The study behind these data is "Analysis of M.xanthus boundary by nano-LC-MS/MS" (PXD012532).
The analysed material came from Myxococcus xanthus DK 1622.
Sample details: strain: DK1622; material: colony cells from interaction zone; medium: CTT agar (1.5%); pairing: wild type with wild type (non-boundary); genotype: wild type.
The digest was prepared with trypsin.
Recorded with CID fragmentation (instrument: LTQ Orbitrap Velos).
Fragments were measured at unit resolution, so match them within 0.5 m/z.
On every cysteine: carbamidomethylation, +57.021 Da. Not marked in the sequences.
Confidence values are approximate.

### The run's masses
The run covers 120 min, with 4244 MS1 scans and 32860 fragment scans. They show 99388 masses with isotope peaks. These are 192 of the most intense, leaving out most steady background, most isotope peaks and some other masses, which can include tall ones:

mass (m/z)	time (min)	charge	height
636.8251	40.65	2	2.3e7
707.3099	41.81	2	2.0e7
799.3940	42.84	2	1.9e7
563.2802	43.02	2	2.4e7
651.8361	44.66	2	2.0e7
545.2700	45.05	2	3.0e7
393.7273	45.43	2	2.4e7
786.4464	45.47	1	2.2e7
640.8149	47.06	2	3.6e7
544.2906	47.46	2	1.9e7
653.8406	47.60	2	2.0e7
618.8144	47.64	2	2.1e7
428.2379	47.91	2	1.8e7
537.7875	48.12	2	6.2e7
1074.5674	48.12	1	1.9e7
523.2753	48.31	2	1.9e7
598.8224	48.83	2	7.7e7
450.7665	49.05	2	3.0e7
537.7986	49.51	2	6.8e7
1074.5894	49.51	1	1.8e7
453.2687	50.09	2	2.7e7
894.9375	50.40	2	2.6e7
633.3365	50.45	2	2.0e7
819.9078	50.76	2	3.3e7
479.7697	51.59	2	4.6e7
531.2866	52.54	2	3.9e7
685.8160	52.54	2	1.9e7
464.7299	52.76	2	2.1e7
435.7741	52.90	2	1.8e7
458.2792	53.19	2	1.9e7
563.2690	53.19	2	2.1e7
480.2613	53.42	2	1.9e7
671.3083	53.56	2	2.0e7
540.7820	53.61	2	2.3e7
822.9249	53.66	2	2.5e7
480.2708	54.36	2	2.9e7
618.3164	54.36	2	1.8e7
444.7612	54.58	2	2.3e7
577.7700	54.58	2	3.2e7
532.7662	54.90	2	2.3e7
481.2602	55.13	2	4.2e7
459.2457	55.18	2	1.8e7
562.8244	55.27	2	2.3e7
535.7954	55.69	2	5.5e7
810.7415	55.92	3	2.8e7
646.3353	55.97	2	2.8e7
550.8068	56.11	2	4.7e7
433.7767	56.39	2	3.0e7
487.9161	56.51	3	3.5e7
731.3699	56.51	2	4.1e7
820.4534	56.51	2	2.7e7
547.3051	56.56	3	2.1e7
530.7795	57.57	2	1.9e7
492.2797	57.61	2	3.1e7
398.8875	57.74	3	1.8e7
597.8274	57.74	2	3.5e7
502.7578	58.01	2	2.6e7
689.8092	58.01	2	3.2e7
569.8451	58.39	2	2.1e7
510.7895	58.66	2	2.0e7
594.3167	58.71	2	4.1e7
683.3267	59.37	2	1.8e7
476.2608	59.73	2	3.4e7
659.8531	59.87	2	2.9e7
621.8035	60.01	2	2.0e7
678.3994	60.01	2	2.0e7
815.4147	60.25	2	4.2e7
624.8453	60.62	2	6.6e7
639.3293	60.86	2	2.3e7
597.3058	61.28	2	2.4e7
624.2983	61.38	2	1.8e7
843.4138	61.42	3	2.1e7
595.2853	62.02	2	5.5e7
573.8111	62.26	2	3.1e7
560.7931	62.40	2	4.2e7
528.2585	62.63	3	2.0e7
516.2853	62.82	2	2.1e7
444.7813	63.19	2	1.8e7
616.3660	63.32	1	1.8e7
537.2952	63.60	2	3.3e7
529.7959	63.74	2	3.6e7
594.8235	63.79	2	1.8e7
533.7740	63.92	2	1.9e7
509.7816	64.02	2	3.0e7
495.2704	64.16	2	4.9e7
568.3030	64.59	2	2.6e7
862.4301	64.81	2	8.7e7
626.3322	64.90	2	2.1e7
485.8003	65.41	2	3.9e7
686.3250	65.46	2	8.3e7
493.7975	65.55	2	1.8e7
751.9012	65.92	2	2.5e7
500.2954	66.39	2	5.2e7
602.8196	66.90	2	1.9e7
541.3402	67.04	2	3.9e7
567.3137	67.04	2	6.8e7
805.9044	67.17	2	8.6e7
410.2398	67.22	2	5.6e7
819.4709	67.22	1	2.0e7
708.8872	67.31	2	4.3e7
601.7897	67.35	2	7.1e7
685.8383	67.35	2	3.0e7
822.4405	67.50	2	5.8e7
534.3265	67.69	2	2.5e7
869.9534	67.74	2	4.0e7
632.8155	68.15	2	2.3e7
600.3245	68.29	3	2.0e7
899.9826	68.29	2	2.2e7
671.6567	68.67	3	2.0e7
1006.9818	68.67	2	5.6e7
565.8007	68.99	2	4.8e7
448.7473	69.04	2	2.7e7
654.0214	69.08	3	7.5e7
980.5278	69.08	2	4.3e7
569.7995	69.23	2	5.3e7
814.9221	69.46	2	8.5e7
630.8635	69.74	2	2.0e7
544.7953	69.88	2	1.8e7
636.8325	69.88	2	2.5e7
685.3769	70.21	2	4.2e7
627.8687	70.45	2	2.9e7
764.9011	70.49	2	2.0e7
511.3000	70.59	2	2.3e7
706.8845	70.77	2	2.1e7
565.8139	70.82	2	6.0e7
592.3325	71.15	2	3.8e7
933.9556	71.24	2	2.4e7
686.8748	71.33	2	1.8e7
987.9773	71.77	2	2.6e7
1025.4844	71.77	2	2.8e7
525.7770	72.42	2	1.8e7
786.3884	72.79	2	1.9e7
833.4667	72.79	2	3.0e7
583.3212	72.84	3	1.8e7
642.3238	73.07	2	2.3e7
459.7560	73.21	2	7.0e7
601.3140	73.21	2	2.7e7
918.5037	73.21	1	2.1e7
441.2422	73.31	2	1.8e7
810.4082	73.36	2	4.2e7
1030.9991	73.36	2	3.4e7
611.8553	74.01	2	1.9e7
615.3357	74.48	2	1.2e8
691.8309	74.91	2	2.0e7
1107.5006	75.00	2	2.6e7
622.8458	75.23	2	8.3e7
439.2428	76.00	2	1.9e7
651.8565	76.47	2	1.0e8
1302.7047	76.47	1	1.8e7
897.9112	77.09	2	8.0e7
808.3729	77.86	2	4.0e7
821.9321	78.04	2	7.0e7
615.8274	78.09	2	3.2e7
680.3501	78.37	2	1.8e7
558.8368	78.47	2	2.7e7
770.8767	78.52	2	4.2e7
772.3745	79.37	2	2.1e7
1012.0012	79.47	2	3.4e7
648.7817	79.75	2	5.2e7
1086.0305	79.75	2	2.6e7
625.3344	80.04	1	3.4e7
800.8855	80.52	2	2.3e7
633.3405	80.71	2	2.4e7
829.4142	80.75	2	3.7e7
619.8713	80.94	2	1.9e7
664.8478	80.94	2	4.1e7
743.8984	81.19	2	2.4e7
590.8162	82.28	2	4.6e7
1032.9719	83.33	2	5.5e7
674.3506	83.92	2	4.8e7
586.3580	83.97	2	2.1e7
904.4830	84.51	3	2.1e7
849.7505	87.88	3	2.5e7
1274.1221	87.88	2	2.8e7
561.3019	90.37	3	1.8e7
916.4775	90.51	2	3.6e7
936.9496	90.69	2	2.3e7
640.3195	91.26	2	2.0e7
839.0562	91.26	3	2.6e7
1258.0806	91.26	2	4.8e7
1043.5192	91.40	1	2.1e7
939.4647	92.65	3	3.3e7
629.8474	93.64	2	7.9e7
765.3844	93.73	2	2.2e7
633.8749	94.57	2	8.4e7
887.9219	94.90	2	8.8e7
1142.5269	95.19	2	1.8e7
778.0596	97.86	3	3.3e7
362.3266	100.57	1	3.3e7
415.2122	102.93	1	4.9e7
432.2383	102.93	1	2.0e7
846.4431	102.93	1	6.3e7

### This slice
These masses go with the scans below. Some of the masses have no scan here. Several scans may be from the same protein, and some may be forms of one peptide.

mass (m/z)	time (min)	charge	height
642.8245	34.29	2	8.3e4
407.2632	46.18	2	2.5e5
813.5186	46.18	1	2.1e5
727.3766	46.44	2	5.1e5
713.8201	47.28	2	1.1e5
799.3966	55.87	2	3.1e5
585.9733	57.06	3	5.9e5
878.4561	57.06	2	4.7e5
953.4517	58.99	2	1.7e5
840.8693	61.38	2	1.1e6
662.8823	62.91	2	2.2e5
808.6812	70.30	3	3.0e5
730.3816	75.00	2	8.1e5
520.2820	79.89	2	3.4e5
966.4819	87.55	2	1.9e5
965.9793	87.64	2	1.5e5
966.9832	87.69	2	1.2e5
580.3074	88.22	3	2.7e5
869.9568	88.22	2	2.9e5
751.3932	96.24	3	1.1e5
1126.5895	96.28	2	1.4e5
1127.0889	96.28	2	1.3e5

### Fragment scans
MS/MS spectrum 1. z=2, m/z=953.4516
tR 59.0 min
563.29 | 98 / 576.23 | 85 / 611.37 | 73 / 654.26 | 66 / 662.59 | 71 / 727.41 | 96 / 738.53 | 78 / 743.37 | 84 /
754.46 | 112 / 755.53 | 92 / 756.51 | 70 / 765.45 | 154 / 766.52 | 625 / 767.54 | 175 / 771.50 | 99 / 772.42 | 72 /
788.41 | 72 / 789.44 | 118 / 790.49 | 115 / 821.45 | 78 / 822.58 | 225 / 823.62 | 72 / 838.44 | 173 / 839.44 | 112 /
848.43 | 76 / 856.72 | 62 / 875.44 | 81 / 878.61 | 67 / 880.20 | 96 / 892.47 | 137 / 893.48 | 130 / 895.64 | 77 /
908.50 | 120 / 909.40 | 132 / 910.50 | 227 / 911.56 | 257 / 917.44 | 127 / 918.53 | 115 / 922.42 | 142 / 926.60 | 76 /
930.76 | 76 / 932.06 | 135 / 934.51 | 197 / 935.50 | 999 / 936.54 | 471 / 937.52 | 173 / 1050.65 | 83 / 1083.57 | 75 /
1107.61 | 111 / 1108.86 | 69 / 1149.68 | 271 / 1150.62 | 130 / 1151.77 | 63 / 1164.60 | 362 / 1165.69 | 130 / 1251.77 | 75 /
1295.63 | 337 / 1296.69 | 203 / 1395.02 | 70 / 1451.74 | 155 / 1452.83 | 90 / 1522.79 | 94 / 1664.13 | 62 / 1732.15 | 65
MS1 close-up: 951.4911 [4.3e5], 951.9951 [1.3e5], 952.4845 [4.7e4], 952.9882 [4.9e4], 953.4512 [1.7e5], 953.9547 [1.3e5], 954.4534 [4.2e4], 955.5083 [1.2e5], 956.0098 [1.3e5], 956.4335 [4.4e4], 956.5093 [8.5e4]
Peak labels: y5+ (563.29), y6+ (662.59), y8+ (878.61), y10+ (1050.65), y11+ (1107.61), y12+ (1164.60), y13+ (1295.63), y15+ (1451.74), y16+ (1522.79), b7+ (611.37), b10+ (856.72), b10-H2O+ (838.44), b11-H2O+ (895.64), a9+ (771.50), y12+ isotope (1165.69), y13+ isotope (1296.69), y15+ isotope (1452.83)
Shortlist:
1. AQAIAGVMGGGDSEVTEGTR (confidence 0.99)
Protein: Phenylalanine--tRNA ligase beta subunit (pheT, Q1D6D9)

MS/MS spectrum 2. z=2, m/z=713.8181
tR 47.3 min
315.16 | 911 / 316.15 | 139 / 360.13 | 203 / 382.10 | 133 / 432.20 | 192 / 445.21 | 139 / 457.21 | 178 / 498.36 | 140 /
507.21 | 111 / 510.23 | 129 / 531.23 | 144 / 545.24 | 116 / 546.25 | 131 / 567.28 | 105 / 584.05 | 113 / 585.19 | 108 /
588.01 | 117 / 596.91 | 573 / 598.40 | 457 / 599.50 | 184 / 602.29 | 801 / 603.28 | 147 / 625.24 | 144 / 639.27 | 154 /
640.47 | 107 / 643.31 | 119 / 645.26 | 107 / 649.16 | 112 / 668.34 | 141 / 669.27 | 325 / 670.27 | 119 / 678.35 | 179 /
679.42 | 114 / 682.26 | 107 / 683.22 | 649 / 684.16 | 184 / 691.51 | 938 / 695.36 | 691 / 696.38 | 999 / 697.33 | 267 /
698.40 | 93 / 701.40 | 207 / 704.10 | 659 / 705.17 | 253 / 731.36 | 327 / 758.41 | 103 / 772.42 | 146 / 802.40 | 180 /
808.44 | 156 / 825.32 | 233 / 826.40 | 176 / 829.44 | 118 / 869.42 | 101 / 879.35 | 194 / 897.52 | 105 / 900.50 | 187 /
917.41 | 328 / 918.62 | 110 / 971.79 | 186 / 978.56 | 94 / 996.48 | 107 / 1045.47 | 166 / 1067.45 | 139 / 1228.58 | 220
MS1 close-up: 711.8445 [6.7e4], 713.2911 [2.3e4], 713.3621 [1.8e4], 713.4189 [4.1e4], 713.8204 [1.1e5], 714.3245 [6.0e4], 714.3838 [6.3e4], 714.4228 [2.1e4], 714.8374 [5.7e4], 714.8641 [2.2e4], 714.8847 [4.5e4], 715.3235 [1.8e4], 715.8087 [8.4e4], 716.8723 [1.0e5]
Peak labels: y3+ (360.13), y5+ (545.24), y6+ (602.29), y7+ (731.36), y8+ (802.40), y9+ (917.41), y10+ (1045.47), y11++ (596.91), b3+ (382.10), b4+ (510.23), b5+ (625.24), b6+ (696.38), b7+ (825.32), b10+ (1067.45), a6+ (668.34), y12++ or b6-H2O+ (678.35), y6+ isotope (603.28), b6+ isotope (697.33)
Shortlist:
1. AYFQDAEGGQGQR (confidence 0.99)
Protein: Phenylalanine--tRNA ligase beta subunit (pheT, Q1D6D9)

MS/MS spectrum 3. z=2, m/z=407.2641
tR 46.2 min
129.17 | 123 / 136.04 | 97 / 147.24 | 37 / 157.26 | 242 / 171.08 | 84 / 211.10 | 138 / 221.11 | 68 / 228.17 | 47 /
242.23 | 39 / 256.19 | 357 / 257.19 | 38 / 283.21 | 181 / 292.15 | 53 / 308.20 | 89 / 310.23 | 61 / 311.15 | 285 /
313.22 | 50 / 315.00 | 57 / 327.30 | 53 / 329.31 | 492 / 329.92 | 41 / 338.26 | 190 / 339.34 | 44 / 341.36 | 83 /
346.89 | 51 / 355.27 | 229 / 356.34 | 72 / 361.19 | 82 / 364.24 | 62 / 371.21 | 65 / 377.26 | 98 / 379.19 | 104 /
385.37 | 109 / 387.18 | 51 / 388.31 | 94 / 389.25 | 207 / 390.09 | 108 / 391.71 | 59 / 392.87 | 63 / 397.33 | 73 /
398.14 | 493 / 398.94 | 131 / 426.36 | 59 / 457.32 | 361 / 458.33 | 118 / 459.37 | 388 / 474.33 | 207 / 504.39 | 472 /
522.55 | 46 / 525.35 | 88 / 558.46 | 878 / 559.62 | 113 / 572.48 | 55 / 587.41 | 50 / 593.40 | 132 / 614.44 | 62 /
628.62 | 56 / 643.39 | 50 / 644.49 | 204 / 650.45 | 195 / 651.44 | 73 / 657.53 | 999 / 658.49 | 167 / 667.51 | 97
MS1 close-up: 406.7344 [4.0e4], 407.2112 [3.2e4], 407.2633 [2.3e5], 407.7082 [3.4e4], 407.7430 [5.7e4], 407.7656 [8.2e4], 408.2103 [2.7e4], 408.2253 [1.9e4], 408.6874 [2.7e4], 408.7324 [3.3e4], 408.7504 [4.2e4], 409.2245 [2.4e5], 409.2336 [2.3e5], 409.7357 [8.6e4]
Peak labels: y1+ (147.24), y3+ (388.31), y4+ (459.37), y5+ (558.46), y6+ (657.53), y6++ (329.31), b2+ (157.26), b3+ (256.19), b4+ (355.27), b5+ (426.36), b7+ (667.51), y2-H2O+ (242.23), y3-NH3+ (371.21), b7-NH3+ (650.45), a3+ (228.17), a4+ (327.30), a2+ or y1-H2O+ (129.17), prec-H2O++ (398.14), b4+ isotope (356.34), y5+ isotope (559.62), b7-NH3+ isotope (651.44), y6+ isotope (658.49)
Shortlist:
1. GVVVAQIK (confidence 0.98)
Protein: Phenylalanine--tRNA ligase beta subunit (pheT, Q1D6D9)

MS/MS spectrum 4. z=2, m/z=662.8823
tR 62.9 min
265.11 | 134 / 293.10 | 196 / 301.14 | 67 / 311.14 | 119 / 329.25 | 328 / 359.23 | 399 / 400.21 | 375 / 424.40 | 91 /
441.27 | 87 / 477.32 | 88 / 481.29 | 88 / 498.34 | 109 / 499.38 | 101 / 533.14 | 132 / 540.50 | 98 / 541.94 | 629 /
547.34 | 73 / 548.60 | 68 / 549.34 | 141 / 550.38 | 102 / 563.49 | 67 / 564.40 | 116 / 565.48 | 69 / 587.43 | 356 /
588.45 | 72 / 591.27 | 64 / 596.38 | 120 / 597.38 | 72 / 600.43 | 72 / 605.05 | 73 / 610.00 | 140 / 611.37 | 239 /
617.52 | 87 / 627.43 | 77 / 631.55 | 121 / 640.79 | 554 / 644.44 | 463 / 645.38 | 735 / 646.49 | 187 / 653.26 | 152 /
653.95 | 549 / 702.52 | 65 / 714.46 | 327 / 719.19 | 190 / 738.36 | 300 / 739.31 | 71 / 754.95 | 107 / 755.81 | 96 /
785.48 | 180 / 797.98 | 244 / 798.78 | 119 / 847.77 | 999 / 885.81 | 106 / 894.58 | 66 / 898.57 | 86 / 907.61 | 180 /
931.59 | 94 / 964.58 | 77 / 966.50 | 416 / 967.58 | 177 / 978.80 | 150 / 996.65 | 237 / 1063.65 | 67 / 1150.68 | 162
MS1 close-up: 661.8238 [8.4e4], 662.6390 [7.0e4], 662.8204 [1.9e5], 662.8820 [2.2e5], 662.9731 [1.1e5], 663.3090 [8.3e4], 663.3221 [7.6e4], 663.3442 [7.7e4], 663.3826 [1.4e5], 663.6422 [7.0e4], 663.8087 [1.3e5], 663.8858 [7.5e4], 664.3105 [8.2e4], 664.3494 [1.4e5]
Peak labels: y3+ (329.25), y4+ (400.21), y5+ (499.38), y6+ (600.43), y8+ (714.46), y9+ (785.48), y10+ (898.57), b5+ (540.50), b6+ (611.37), b11+ (996.65), b13+ (1150.68), y3-H2O+ (311.14), y5-H2O+ (481.29), b10-H2O+ (907.61), prec-H2O++ (653.95)
Shortlist:
1. LIAELAGGTVAPGR (confidence 0.99)
Protein: Phenylalanine--tRNA ligase beta subunit (pheT, Q1D6D9)

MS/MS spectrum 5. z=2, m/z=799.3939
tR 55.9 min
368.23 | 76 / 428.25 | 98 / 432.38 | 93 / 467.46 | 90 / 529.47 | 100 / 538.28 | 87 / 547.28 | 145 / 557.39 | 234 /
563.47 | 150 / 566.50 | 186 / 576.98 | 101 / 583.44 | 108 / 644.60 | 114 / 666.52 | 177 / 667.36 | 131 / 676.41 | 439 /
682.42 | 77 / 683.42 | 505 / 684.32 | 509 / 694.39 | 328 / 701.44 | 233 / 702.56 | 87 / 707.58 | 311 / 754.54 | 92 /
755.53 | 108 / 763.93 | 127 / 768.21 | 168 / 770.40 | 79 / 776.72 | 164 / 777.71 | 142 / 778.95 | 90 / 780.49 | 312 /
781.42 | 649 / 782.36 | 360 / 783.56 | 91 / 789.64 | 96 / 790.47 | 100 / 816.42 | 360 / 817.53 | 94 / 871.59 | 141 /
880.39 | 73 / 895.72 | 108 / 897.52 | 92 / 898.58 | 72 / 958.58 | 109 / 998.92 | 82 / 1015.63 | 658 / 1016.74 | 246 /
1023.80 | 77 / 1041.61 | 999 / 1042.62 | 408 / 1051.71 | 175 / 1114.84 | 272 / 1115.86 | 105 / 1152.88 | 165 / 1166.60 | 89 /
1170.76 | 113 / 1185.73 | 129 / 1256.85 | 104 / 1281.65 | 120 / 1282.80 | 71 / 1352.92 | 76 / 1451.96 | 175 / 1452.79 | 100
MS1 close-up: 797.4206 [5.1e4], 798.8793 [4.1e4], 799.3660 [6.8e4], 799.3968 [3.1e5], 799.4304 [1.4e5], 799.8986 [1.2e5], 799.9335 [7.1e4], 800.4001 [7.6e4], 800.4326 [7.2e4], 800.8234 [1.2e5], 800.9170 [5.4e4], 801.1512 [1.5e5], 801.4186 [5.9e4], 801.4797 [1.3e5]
Peak labels: y4+ (432.38), y5+ (547.28), y8+ (816.42), y10+ (1041.61), y11+ (1170.76), y13++ (707.58), y14++ (763.93), b4+ (428.25), b5+ (557.39), b10+ (1051.71), b11+ (1166.60), b12+ (1281.65), b13+ (1352.92), y7-H2O+ (701.44), a5+ or y5-H2O+ (529.47), prec-H2O++ (790.47), y7-H2O+ isotope (702.56), y8+ isotope (817.53), y10+ isotope (1042.62), b12+ isotope (1282.80)
Shortlist:
1. ALGWEPKPGDDDAVK (confidence 0.99)
Protein: Aminopeptidase (MXAN_1197, Q1DD17)

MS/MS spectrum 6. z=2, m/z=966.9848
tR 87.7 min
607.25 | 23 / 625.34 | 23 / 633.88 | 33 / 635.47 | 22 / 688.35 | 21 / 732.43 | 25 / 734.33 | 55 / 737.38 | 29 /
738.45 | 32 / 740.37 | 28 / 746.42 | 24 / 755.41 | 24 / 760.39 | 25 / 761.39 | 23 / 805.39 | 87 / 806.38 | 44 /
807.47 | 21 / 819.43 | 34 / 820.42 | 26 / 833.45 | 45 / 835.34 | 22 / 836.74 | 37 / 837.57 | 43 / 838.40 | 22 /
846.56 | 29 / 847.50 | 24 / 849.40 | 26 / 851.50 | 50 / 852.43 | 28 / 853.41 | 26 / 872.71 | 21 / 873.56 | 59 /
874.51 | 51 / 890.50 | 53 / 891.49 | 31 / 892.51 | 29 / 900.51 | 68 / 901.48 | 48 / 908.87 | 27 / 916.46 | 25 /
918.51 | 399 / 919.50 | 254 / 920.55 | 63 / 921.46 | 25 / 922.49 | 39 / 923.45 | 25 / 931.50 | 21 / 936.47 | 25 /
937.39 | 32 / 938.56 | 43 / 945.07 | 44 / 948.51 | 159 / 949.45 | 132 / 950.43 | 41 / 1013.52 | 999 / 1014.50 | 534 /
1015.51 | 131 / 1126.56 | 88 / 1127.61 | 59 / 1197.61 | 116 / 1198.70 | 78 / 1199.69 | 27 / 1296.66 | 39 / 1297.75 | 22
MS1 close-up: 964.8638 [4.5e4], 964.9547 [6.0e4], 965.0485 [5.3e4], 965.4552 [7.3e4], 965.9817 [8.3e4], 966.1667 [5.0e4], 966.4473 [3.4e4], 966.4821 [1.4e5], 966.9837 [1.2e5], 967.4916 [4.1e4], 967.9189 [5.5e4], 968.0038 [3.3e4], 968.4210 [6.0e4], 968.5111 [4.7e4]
Peak labels: y6+ (732.43), y7+ (819.43), y8+ (916.46), y9+ (1013.52), y10+ (1126.56), y11+ (1197.61), y12+ (1296.66), b6+ (734.33), b7+ (805.39), b8+ (918.51), b8-H2O+ (900.51), a5+ (607.25), a8+ (890.50), b7+ isotope (806.38), b8-H2O+ isotope (901.48), b8+ isotope (919.50), y9+ isotope (1014.50), y10+ isotope (1127.61), y11+ isotope (1198.70), y12+ isotope (1297.75)
Shortlist:
1. WLGDYVALPPSEDELAR isolated at M+2 (confidence 0.99)
Protein: Phenylalanine--tRNA ligase beta subunit (pheT, Q1D6D9)

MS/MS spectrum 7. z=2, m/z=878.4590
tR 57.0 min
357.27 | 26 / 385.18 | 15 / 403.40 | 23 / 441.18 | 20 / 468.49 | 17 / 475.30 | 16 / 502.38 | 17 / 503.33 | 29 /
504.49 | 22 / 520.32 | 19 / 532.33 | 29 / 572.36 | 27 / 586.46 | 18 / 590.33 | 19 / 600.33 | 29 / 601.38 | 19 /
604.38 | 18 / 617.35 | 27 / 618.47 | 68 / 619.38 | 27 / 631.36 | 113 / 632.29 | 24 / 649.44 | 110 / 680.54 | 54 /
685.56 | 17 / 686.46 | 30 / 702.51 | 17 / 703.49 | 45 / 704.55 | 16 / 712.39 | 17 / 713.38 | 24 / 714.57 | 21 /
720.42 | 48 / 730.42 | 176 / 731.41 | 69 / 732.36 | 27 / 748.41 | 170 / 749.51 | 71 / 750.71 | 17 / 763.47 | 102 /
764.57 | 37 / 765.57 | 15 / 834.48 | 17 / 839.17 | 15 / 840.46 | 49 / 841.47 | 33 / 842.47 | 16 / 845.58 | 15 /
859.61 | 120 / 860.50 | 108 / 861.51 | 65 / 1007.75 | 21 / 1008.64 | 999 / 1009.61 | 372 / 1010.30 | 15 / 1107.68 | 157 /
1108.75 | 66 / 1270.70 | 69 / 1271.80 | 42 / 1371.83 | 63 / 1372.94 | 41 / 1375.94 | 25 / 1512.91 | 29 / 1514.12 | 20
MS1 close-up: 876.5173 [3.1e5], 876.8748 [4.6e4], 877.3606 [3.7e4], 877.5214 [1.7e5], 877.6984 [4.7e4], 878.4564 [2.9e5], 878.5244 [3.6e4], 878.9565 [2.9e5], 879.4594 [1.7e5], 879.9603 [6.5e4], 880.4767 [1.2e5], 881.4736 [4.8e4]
Peak labels: y6+ (686.46), y8+ (840.46), y10+ (1008.64), y11+ (1107.68), y12+ (1270.70), y13+ (1371.83), b6+ (649.44), b7+ (748.41), b15+ (1512.91), b6-H2O+ (631.36), b7-H2O+ (730.42), a4+ (357.27), a7+ (720.42), b6-H2O+ isotope (632.29), b7+ isotope (749.51), y8+ isotope (841.47), y10+ isotope (1009.61), y11+ isotope (1108.75), y12+ isotope (1271.80), y13+ isotope (1372.94)
Shortlist:
1. VEGVTYVPAGPAAYHPK (confidence 0.99)
Protein: Phenylalanine--tRNA ligase beta subunit (pheT, Q1D6D9)

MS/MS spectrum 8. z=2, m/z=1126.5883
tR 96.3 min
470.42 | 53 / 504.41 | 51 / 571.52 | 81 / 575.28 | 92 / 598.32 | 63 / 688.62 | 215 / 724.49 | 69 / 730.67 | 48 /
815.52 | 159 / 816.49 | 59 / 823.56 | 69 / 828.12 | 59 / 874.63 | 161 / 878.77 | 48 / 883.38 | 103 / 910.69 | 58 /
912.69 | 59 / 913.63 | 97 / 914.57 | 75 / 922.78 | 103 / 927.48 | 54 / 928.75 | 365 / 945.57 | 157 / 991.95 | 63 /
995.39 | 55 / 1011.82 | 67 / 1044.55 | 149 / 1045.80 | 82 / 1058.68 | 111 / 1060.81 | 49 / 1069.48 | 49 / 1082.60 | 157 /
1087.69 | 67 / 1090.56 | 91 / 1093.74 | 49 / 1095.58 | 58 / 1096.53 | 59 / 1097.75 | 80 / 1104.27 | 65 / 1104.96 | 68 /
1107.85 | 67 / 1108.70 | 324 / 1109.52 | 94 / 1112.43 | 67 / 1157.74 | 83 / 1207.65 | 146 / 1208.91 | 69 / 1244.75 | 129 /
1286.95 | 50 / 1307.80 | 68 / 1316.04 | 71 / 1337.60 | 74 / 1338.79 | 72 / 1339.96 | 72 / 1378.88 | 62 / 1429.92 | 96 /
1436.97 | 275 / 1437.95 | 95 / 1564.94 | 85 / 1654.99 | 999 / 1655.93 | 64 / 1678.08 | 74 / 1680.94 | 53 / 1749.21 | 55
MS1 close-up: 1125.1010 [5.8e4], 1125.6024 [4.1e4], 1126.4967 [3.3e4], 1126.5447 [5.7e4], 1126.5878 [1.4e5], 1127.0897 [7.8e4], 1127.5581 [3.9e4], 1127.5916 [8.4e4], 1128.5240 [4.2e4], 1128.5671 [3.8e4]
Peak labels: y4+ (504.41), y5+ (575.28), y6+ (688.62), y7+ (874.63), y8+ (945.57), y9+ (1058.68), y11+ (1244.75), y13+ (1429.92), y15+ (1654.99), y15++ (828.12), b5+ (470.42), b6+ (598.32), b8+ (823.56), b13+ (1307.80), b14+ (1378.88), b15+ (1564.94), b16+ (1678.08), a11+ (1095.58), y15+ isotope (1655.93)
Shortlist:
1. GLVEAQPQNADALAWLAETVR (confidence 0.99)
Protein: Conserved domain protein (MXAN_5036, Q1D2D2)

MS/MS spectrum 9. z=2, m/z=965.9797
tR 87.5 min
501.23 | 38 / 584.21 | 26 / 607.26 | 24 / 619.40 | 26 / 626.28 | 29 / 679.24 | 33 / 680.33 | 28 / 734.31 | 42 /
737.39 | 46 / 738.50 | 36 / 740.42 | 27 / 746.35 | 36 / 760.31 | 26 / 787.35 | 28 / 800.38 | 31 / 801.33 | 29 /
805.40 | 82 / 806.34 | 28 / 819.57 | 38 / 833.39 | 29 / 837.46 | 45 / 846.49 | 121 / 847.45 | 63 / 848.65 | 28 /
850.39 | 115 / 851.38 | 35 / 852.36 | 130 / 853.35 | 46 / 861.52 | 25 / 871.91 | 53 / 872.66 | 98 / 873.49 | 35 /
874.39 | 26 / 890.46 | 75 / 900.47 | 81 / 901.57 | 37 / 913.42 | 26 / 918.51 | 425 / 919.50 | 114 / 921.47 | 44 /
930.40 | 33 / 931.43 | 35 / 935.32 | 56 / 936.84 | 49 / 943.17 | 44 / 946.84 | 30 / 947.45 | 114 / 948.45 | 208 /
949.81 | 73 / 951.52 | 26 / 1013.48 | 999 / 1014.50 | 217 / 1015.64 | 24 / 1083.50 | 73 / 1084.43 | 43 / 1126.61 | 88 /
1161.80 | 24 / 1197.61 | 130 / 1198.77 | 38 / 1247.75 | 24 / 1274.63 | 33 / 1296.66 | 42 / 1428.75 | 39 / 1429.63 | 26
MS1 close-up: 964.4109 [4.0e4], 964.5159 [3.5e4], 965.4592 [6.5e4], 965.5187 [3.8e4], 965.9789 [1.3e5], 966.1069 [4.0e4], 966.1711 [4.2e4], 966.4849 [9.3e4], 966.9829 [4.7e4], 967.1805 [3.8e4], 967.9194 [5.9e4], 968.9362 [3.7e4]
Peak labels: y9+ (1013.48), y10+ (1126.61), y11+ (1197.61), y12+ (1296.66), b6+ (734.31), b7+ (805.40), b8+ (918.51), b7-H2O+ (787.35), b8-H2O+ (900.47), a5+ (607.26), a8+ (890.46), b7+ isotope (806.34), b8-H2O+ isotope (901.57), b8+ isotope (919.50), y9+ isotope (1014.50), y11+ isotope (1198.77)
Shortlist:
1. WLGDYVALPPSEDELAR (confidence 0.90)
Protein: Phenylalanine--tRNA ligase beta subunit (pheT, Q1D6D9)

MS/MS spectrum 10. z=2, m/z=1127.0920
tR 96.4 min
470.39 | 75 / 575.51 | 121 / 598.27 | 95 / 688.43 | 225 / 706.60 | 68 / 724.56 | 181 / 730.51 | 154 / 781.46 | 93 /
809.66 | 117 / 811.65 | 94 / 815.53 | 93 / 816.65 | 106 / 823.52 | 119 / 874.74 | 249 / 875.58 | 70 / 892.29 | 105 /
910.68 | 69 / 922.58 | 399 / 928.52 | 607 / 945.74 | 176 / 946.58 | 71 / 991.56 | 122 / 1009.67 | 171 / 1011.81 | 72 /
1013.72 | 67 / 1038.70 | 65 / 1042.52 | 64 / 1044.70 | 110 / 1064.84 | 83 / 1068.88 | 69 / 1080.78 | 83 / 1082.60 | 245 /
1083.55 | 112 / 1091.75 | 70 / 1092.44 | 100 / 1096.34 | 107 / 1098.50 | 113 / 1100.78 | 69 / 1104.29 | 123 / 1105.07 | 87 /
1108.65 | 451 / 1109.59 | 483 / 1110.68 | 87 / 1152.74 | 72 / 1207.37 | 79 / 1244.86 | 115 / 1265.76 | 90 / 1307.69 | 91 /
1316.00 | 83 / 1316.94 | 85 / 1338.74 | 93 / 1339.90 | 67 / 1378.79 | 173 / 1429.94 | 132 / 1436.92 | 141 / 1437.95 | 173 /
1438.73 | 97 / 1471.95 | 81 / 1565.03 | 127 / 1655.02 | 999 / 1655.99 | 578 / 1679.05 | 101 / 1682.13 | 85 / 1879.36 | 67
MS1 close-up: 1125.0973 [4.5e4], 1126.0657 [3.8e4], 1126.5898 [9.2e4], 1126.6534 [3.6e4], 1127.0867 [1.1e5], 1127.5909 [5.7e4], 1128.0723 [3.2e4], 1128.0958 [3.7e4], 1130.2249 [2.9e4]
Peak labels: y5+ (575.51), y6+ (688.43), y7+ (874.74), y8+ (945.74), y11+ (1244.86), y12+ (1316.00), y13+ (1429.94), y15+ (1655.02), y16++ (892.29), y20++ (1098.50), b5+ (470.39), b6+ (598.27), b8+ (823.52), b13+ (1307.69), b14+ (1378.79), b15+ (1565.03), y8-NH3+ (928.52), y13-H2O++ (706.60), b10-NH3+ (991.56), y7+ isotope (875.58), y8+ isotope (946.58), y12+ isotope (1316.94), y15+ isotope (1655.99)
Shortlist:
1. GLVEAQPQNADALAWLAETVR isolated at M+1 (confidence 0.98)
Protein: Conserved domain protein (MXAN_5036, Q1D2D2)

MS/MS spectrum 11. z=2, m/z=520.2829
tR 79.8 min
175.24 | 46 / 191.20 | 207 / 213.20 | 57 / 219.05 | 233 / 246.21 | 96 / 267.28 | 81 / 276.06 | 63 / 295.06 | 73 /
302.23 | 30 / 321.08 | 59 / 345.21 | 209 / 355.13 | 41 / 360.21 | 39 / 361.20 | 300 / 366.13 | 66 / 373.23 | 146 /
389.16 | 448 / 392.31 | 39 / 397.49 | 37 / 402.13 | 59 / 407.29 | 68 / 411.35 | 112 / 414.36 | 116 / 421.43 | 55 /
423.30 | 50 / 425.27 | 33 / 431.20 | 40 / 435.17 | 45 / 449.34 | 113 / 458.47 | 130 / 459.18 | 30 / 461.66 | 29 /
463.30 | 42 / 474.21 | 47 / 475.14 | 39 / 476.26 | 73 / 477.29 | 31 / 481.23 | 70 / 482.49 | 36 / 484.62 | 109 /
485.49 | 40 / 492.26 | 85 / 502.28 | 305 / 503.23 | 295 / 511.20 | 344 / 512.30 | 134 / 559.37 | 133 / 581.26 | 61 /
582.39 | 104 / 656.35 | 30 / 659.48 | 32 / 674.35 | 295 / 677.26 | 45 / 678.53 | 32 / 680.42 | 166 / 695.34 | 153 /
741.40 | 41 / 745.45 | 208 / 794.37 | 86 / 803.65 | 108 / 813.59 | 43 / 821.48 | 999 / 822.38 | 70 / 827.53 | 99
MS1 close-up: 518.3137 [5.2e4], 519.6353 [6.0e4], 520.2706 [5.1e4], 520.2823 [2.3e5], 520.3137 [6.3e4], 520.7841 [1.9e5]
Peak labels: y1+ (175.24), y2+ (246.21), y3+ (345.21), y4+ (458.47), y5+ (559.37), y6+ (674.35), y7+ (821.48), y7++ (411.35), b2+ (219.05), b3+ (366.13), b4+ (481.23), b5+ (582.39), b6+ (695.34), b7+ (794.37), y6-H2O+ (656.35), b4-H2O+ (463.30), b6-H2O+ (677.26), a2+ (191.20), prec-H2O++ (511.20), y7+ isotope (822.38)
Shortlist:
1. AFFDTLVAR (confidence 0.99)
Protein: Aminopeptidase (MXAN_1197, Q1DD17)

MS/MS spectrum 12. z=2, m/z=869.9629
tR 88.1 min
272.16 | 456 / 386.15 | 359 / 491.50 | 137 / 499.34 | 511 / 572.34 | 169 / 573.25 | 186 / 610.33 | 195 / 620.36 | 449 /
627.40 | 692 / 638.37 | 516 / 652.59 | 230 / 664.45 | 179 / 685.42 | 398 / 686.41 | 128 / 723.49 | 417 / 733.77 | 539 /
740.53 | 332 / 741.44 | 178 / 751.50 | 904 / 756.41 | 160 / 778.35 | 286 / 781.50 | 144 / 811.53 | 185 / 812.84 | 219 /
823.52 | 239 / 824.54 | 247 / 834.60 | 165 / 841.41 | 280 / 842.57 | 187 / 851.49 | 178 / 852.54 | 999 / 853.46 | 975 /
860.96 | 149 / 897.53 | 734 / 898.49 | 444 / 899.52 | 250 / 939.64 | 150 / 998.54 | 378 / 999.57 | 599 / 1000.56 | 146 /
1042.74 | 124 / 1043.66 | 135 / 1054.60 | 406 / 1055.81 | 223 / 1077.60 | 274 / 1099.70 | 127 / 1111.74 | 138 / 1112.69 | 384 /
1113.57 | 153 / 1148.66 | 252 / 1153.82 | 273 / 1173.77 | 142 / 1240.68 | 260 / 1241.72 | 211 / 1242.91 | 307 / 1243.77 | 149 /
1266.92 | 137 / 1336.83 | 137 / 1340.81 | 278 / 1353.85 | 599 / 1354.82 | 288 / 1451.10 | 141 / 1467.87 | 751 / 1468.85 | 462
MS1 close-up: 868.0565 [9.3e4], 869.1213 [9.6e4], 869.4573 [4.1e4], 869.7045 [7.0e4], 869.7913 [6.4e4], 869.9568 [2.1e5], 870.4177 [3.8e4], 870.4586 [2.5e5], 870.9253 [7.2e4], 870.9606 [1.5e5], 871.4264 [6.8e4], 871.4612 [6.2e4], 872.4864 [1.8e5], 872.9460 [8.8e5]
Peak labels: y2+ (272.16), y4+ (499.34), y5+ (627.40), y6+ (740.53), y7+ (811.53), y8+ (939.64), y9+ (1054.60), y10+ (1153.82), y11+ (1266.92), y12+ (1353.85), y15++ (834.60), b7+ (685.42), b10+ (999.57), b11+ (1112.69), b12+ (1240.68), b14+ (1467.87), y5-NH3+ (610.33), y6-NH3+ (723.49), b4+ or y3+ (386.15), b13-NH3+ or y12-NH3+ (1336.83), prec-H2O++ (860.96), b7+ isotope (686.41), y6+ isotope (741.44), b10+ isotope (1000.56), b11+ isotope (1113.57), b12+ isotope (1241.72), y12+ isotope (1354.82), b14+ isotope (1468.85)
Shortlist:
1. ADAQSLVDQALQLNPR (confidence 0.99)
Protein: Conserved domain protein (MXAN_5036, Q1D2D2)

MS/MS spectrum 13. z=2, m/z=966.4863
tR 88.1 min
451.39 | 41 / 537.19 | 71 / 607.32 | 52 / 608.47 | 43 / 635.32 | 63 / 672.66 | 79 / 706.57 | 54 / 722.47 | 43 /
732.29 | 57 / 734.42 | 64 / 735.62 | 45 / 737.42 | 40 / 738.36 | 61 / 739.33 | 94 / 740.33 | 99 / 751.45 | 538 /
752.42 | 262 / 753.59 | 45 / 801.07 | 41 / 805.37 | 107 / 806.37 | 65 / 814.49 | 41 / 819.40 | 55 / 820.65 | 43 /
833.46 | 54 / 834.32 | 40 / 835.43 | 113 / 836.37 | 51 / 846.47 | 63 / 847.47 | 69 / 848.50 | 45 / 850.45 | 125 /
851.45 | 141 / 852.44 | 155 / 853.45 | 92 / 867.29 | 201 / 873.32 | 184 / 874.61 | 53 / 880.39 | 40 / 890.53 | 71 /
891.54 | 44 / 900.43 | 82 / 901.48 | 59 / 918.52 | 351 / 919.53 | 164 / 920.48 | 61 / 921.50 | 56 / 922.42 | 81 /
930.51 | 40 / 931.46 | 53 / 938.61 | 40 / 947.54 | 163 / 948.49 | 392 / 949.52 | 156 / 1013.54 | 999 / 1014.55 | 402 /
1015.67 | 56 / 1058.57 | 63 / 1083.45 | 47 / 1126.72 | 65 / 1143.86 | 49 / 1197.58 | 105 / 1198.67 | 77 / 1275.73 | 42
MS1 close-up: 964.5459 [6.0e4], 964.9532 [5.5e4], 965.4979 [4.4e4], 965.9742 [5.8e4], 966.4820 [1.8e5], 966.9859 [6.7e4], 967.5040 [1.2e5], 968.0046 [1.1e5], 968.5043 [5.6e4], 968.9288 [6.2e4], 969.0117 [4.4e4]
Peak labels: y6+ (732.29), y7+ (819.40), y9+ (1013.54), y10+ (1126.72), y11+ (1197.58), y16++ (873.32), b5+ (635.32), b6+ (734.42), b7+ (805.37), b8+ (918.52), b8-H2O+ (900.43), a5+ (607.32), a8+ (890.53), b7+ isotope (806.37), b8-H2O+ isotope (901.48), b8+ isotope (919.53), y9+ isotope (1014.55), y11+ isotope (1198.67)
Shortlist:
1. WLGDYVALPPSEDELAR isolated at M+1 (confidence 0.99)
Protein: Phenylalanine--tRNA ligase beta subunit (pheT, Q1D6D9)

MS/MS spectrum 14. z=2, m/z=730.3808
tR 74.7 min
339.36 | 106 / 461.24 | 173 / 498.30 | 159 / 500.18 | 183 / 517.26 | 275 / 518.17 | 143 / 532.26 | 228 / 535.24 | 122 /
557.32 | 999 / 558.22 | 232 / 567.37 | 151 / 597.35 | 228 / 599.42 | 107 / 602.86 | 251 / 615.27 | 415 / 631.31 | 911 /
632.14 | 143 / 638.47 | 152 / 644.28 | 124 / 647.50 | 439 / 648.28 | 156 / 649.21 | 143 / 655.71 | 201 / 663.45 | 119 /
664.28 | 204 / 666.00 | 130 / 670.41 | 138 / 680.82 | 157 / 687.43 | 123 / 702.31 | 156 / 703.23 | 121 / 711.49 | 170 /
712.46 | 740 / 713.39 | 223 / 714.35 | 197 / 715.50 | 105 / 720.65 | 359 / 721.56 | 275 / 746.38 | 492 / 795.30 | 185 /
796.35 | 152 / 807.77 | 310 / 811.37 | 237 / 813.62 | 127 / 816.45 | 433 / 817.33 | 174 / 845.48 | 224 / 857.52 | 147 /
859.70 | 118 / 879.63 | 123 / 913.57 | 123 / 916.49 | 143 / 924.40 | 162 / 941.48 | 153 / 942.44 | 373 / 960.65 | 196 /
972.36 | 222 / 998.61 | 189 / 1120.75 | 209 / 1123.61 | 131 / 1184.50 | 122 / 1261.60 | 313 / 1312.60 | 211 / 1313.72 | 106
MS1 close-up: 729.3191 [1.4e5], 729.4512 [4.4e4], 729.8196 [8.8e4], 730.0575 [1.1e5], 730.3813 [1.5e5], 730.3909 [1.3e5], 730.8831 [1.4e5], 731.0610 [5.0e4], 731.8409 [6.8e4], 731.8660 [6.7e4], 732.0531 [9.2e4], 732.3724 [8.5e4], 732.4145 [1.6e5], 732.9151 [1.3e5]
Peak labels: y5+ (461.24), y6+ (532.26), y7+ (647.50), y8+ (746.38), y9+ (845.48), y12++ (602.86), y13+ (1261.60), y13++ (631.31), y14++ (680.82), b5+ (500.18), b6+ (615.27), b6-H2O+ (597.35)
Shortlist:
1. VVGPFDVVDAGTAGR (confidence 0.99)
Protein: Aminopeptidase (MXAN_1197, Q1DD17)

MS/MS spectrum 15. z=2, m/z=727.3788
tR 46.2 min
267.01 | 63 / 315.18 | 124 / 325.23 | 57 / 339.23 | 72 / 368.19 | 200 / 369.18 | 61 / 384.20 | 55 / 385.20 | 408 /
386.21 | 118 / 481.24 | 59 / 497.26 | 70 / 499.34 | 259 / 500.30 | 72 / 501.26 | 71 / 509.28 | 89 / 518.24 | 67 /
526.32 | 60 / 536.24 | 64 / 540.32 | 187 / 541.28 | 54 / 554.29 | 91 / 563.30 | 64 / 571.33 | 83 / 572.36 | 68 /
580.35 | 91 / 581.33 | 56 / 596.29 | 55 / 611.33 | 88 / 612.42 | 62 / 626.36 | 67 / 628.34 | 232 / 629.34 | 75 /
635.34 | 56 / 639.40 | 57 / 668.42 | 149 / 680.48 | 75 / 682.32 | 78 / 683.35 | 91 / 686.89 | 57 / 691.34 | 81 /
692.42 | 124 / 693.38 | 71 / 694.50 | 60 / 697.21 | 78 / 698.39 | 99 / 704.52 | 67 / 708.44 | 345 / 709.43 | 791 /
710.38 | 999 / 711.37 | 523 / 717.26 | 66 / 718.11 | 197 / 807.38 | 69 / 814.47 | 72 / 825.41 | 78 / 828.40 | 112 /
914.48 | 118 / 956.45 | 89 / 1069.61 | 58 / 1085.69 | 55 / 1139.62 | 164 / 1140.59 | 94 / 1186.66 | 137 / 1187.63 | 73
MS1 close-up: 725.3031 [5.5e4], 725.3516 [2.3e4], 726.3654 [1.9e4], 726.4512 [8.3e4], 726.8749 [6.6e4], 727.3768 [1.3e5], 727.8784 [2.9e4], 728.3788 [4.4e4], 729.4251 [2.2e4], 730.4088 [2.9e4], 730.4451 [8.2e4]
Peak labels: y3+ (315.18), y4+ (386.21), y6+ (540.32), y7+ (668.42), y8+ (828.40), y9+ (956.45), y10+ (1069.61), y12++ (635.34), b4+ (385.20), b6+ (626.36), b8+ (914.48), b11+ (1139.62), y4-H2O+ (368.19), y6+ isotope (541.28), b11+ isotope (1140.59)
Shortlist:
1. IAAELQCQPGAPAK (confidence 0.99)
Protein: Aminopeptidase (MXAN_1197, Q1DD17)

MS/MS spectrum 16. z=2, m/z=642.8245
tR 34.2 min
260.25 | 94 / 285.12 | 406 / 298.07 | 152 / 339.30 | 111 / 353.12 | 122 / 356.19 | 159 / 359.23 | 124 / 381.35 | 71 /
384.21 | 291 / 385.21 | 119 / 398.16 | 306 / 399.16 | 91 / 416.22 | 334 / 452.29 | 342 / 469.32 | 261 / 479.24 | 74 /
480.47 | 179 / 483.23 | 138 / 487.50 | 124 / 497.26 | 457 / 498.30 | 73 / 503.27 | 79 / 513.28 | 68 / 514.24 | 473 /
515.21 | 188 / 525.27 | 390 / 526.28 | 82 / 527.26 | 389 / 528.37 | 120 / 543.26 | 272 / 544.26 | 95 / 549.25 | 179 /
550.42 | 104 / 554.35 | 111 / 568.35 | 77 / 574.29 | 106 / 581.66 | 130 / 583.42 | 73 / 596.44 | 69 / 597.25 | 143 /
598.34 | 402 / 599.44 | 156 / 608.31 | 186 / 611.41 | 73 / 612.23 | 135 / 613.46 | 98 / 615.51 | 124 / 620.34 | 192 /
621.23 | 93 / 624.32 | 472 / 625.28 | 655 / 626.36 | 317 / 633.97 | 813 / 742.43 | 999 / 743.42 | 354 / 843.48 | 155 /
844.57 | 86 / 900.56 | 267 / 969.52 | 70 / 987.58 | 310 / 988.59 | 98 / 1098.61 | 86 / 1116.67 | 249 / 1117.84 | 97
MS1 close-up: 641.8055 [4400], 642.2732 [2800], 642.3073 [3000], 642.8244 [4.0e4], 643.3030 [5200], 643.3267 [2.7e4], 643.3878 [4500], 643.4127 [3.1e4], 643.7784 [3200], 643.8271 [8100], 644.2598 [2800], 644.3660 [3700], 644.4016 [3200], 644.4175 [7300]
Peak labels: y4+ (503.27), y5+ (574.29), y7+ (742.43), y8+ (843.48), y9+ (900.56), y10+ (987.58), y11+ (1116.67), b3+ (298.07), b4+ (385.21), b6+ (543.26), y10-H2O+ (969.52), y11-H2O+ (1098.61), b6-H2O+ (525.27), prec-H2O++ (633.97), b6-H2O+ isotope (526.28), b6+ isotope (544.26), y7+ isotope (743.42), y8+ isotope (844.57), y10+ isotope (988.59), y11+ isotope (1117.84)
Shortlist:
1. PAESGTPAAEQVK (confidence 0.99)
Protein: Phenylalanine--tRNA ligase beta subunit (pheT, Q1D6D9)

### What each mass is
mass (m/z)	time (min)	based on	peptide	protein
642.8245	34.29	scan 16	PAESGTPAAEQVK	pheT
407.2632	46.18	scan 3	GVVVAQIK	pheT
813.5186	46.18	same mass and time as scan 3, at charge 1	GVVVAQIK	pheT
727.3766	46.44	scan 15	IAAELQCQPGAPAK	Aminopeptidase (Q1DD17)
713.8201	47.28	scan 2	AYFQDAEGGQGQR	pheT
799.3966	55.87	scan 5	ALGWEPKPGDDDAVK	Aminopeptidase (Q1DD17)
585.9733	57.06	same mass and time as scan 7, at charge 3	VEGVTYVPAGPAAYHPK	pheT
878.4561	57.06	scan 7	VEGVTYVPAGPAAYHPK	pheT
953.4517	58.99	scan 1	AQAIAGVMGGGDSEVTEGTR	pheT
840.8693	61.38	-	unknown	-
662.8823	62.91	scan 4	LIAELAGGTVAPGR	pheT
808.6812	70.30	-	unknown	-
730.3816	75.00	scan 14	VVGPFDVVDAGTAGR	Aminopeptidase (Q1DD17)
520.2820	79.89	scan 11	AFFDTLVAR	Aminopeptidase (Q1DD17)
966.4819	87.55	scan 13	WLGDYVALPPSEDELAR isolated at M+1	pheT
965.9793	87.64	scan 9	WLGDYVALPPSEDELAR	pheT
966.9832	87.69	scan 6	WLGDYVALPPSEDELAR isolated at M+2	pheT
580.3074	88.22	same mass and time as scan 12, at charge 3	ADAQSLVDQALQLNPR	Conserved domain protein (Q1D2D2)
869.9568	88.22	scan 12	ADAQSLVDQALQLNPR	Conserved domain protein (Q1D2D2)
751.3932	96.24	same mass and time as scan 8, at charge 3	GLVEAQPQNADALAWLAETVR	Conserved domain protein (Q1D2D2)
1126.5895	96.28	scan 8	GLVEAQPQNADALAWLAETVR	Conserved domain protein (Q1D2D2)
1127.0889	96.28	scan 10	GLVEAQPQNADALAWLAETVR isolated at M+1	Conserved domain protein (Q1D2D2)

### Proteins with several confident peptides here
- Scans 1, 2, 3, 4, 6, 7, 9, 13 and 16: 7 peptides of Phenylalanine--tRNA ligase beta subunit (pheT, Q1D6D9). These scans cover residues 18-34, 55-62, 205-217, 323-342, 392-405, 588-600 and 648-664 of its 815 residues.
- Scans 5, 11, 14 and 15: 4 peptides of Aminopeptidase (MXAN_1197, Q1DD17). These scans cover residues 230-244, 489-502, 671-685 and 741-749 of its 901 residues.
- Scans 8, 10 and 12: 2 peptides of Conserved domain protein (MXAN_5036, Q1D2D2). These scans cover residues 265-285 and 291-306 of its 441 residues.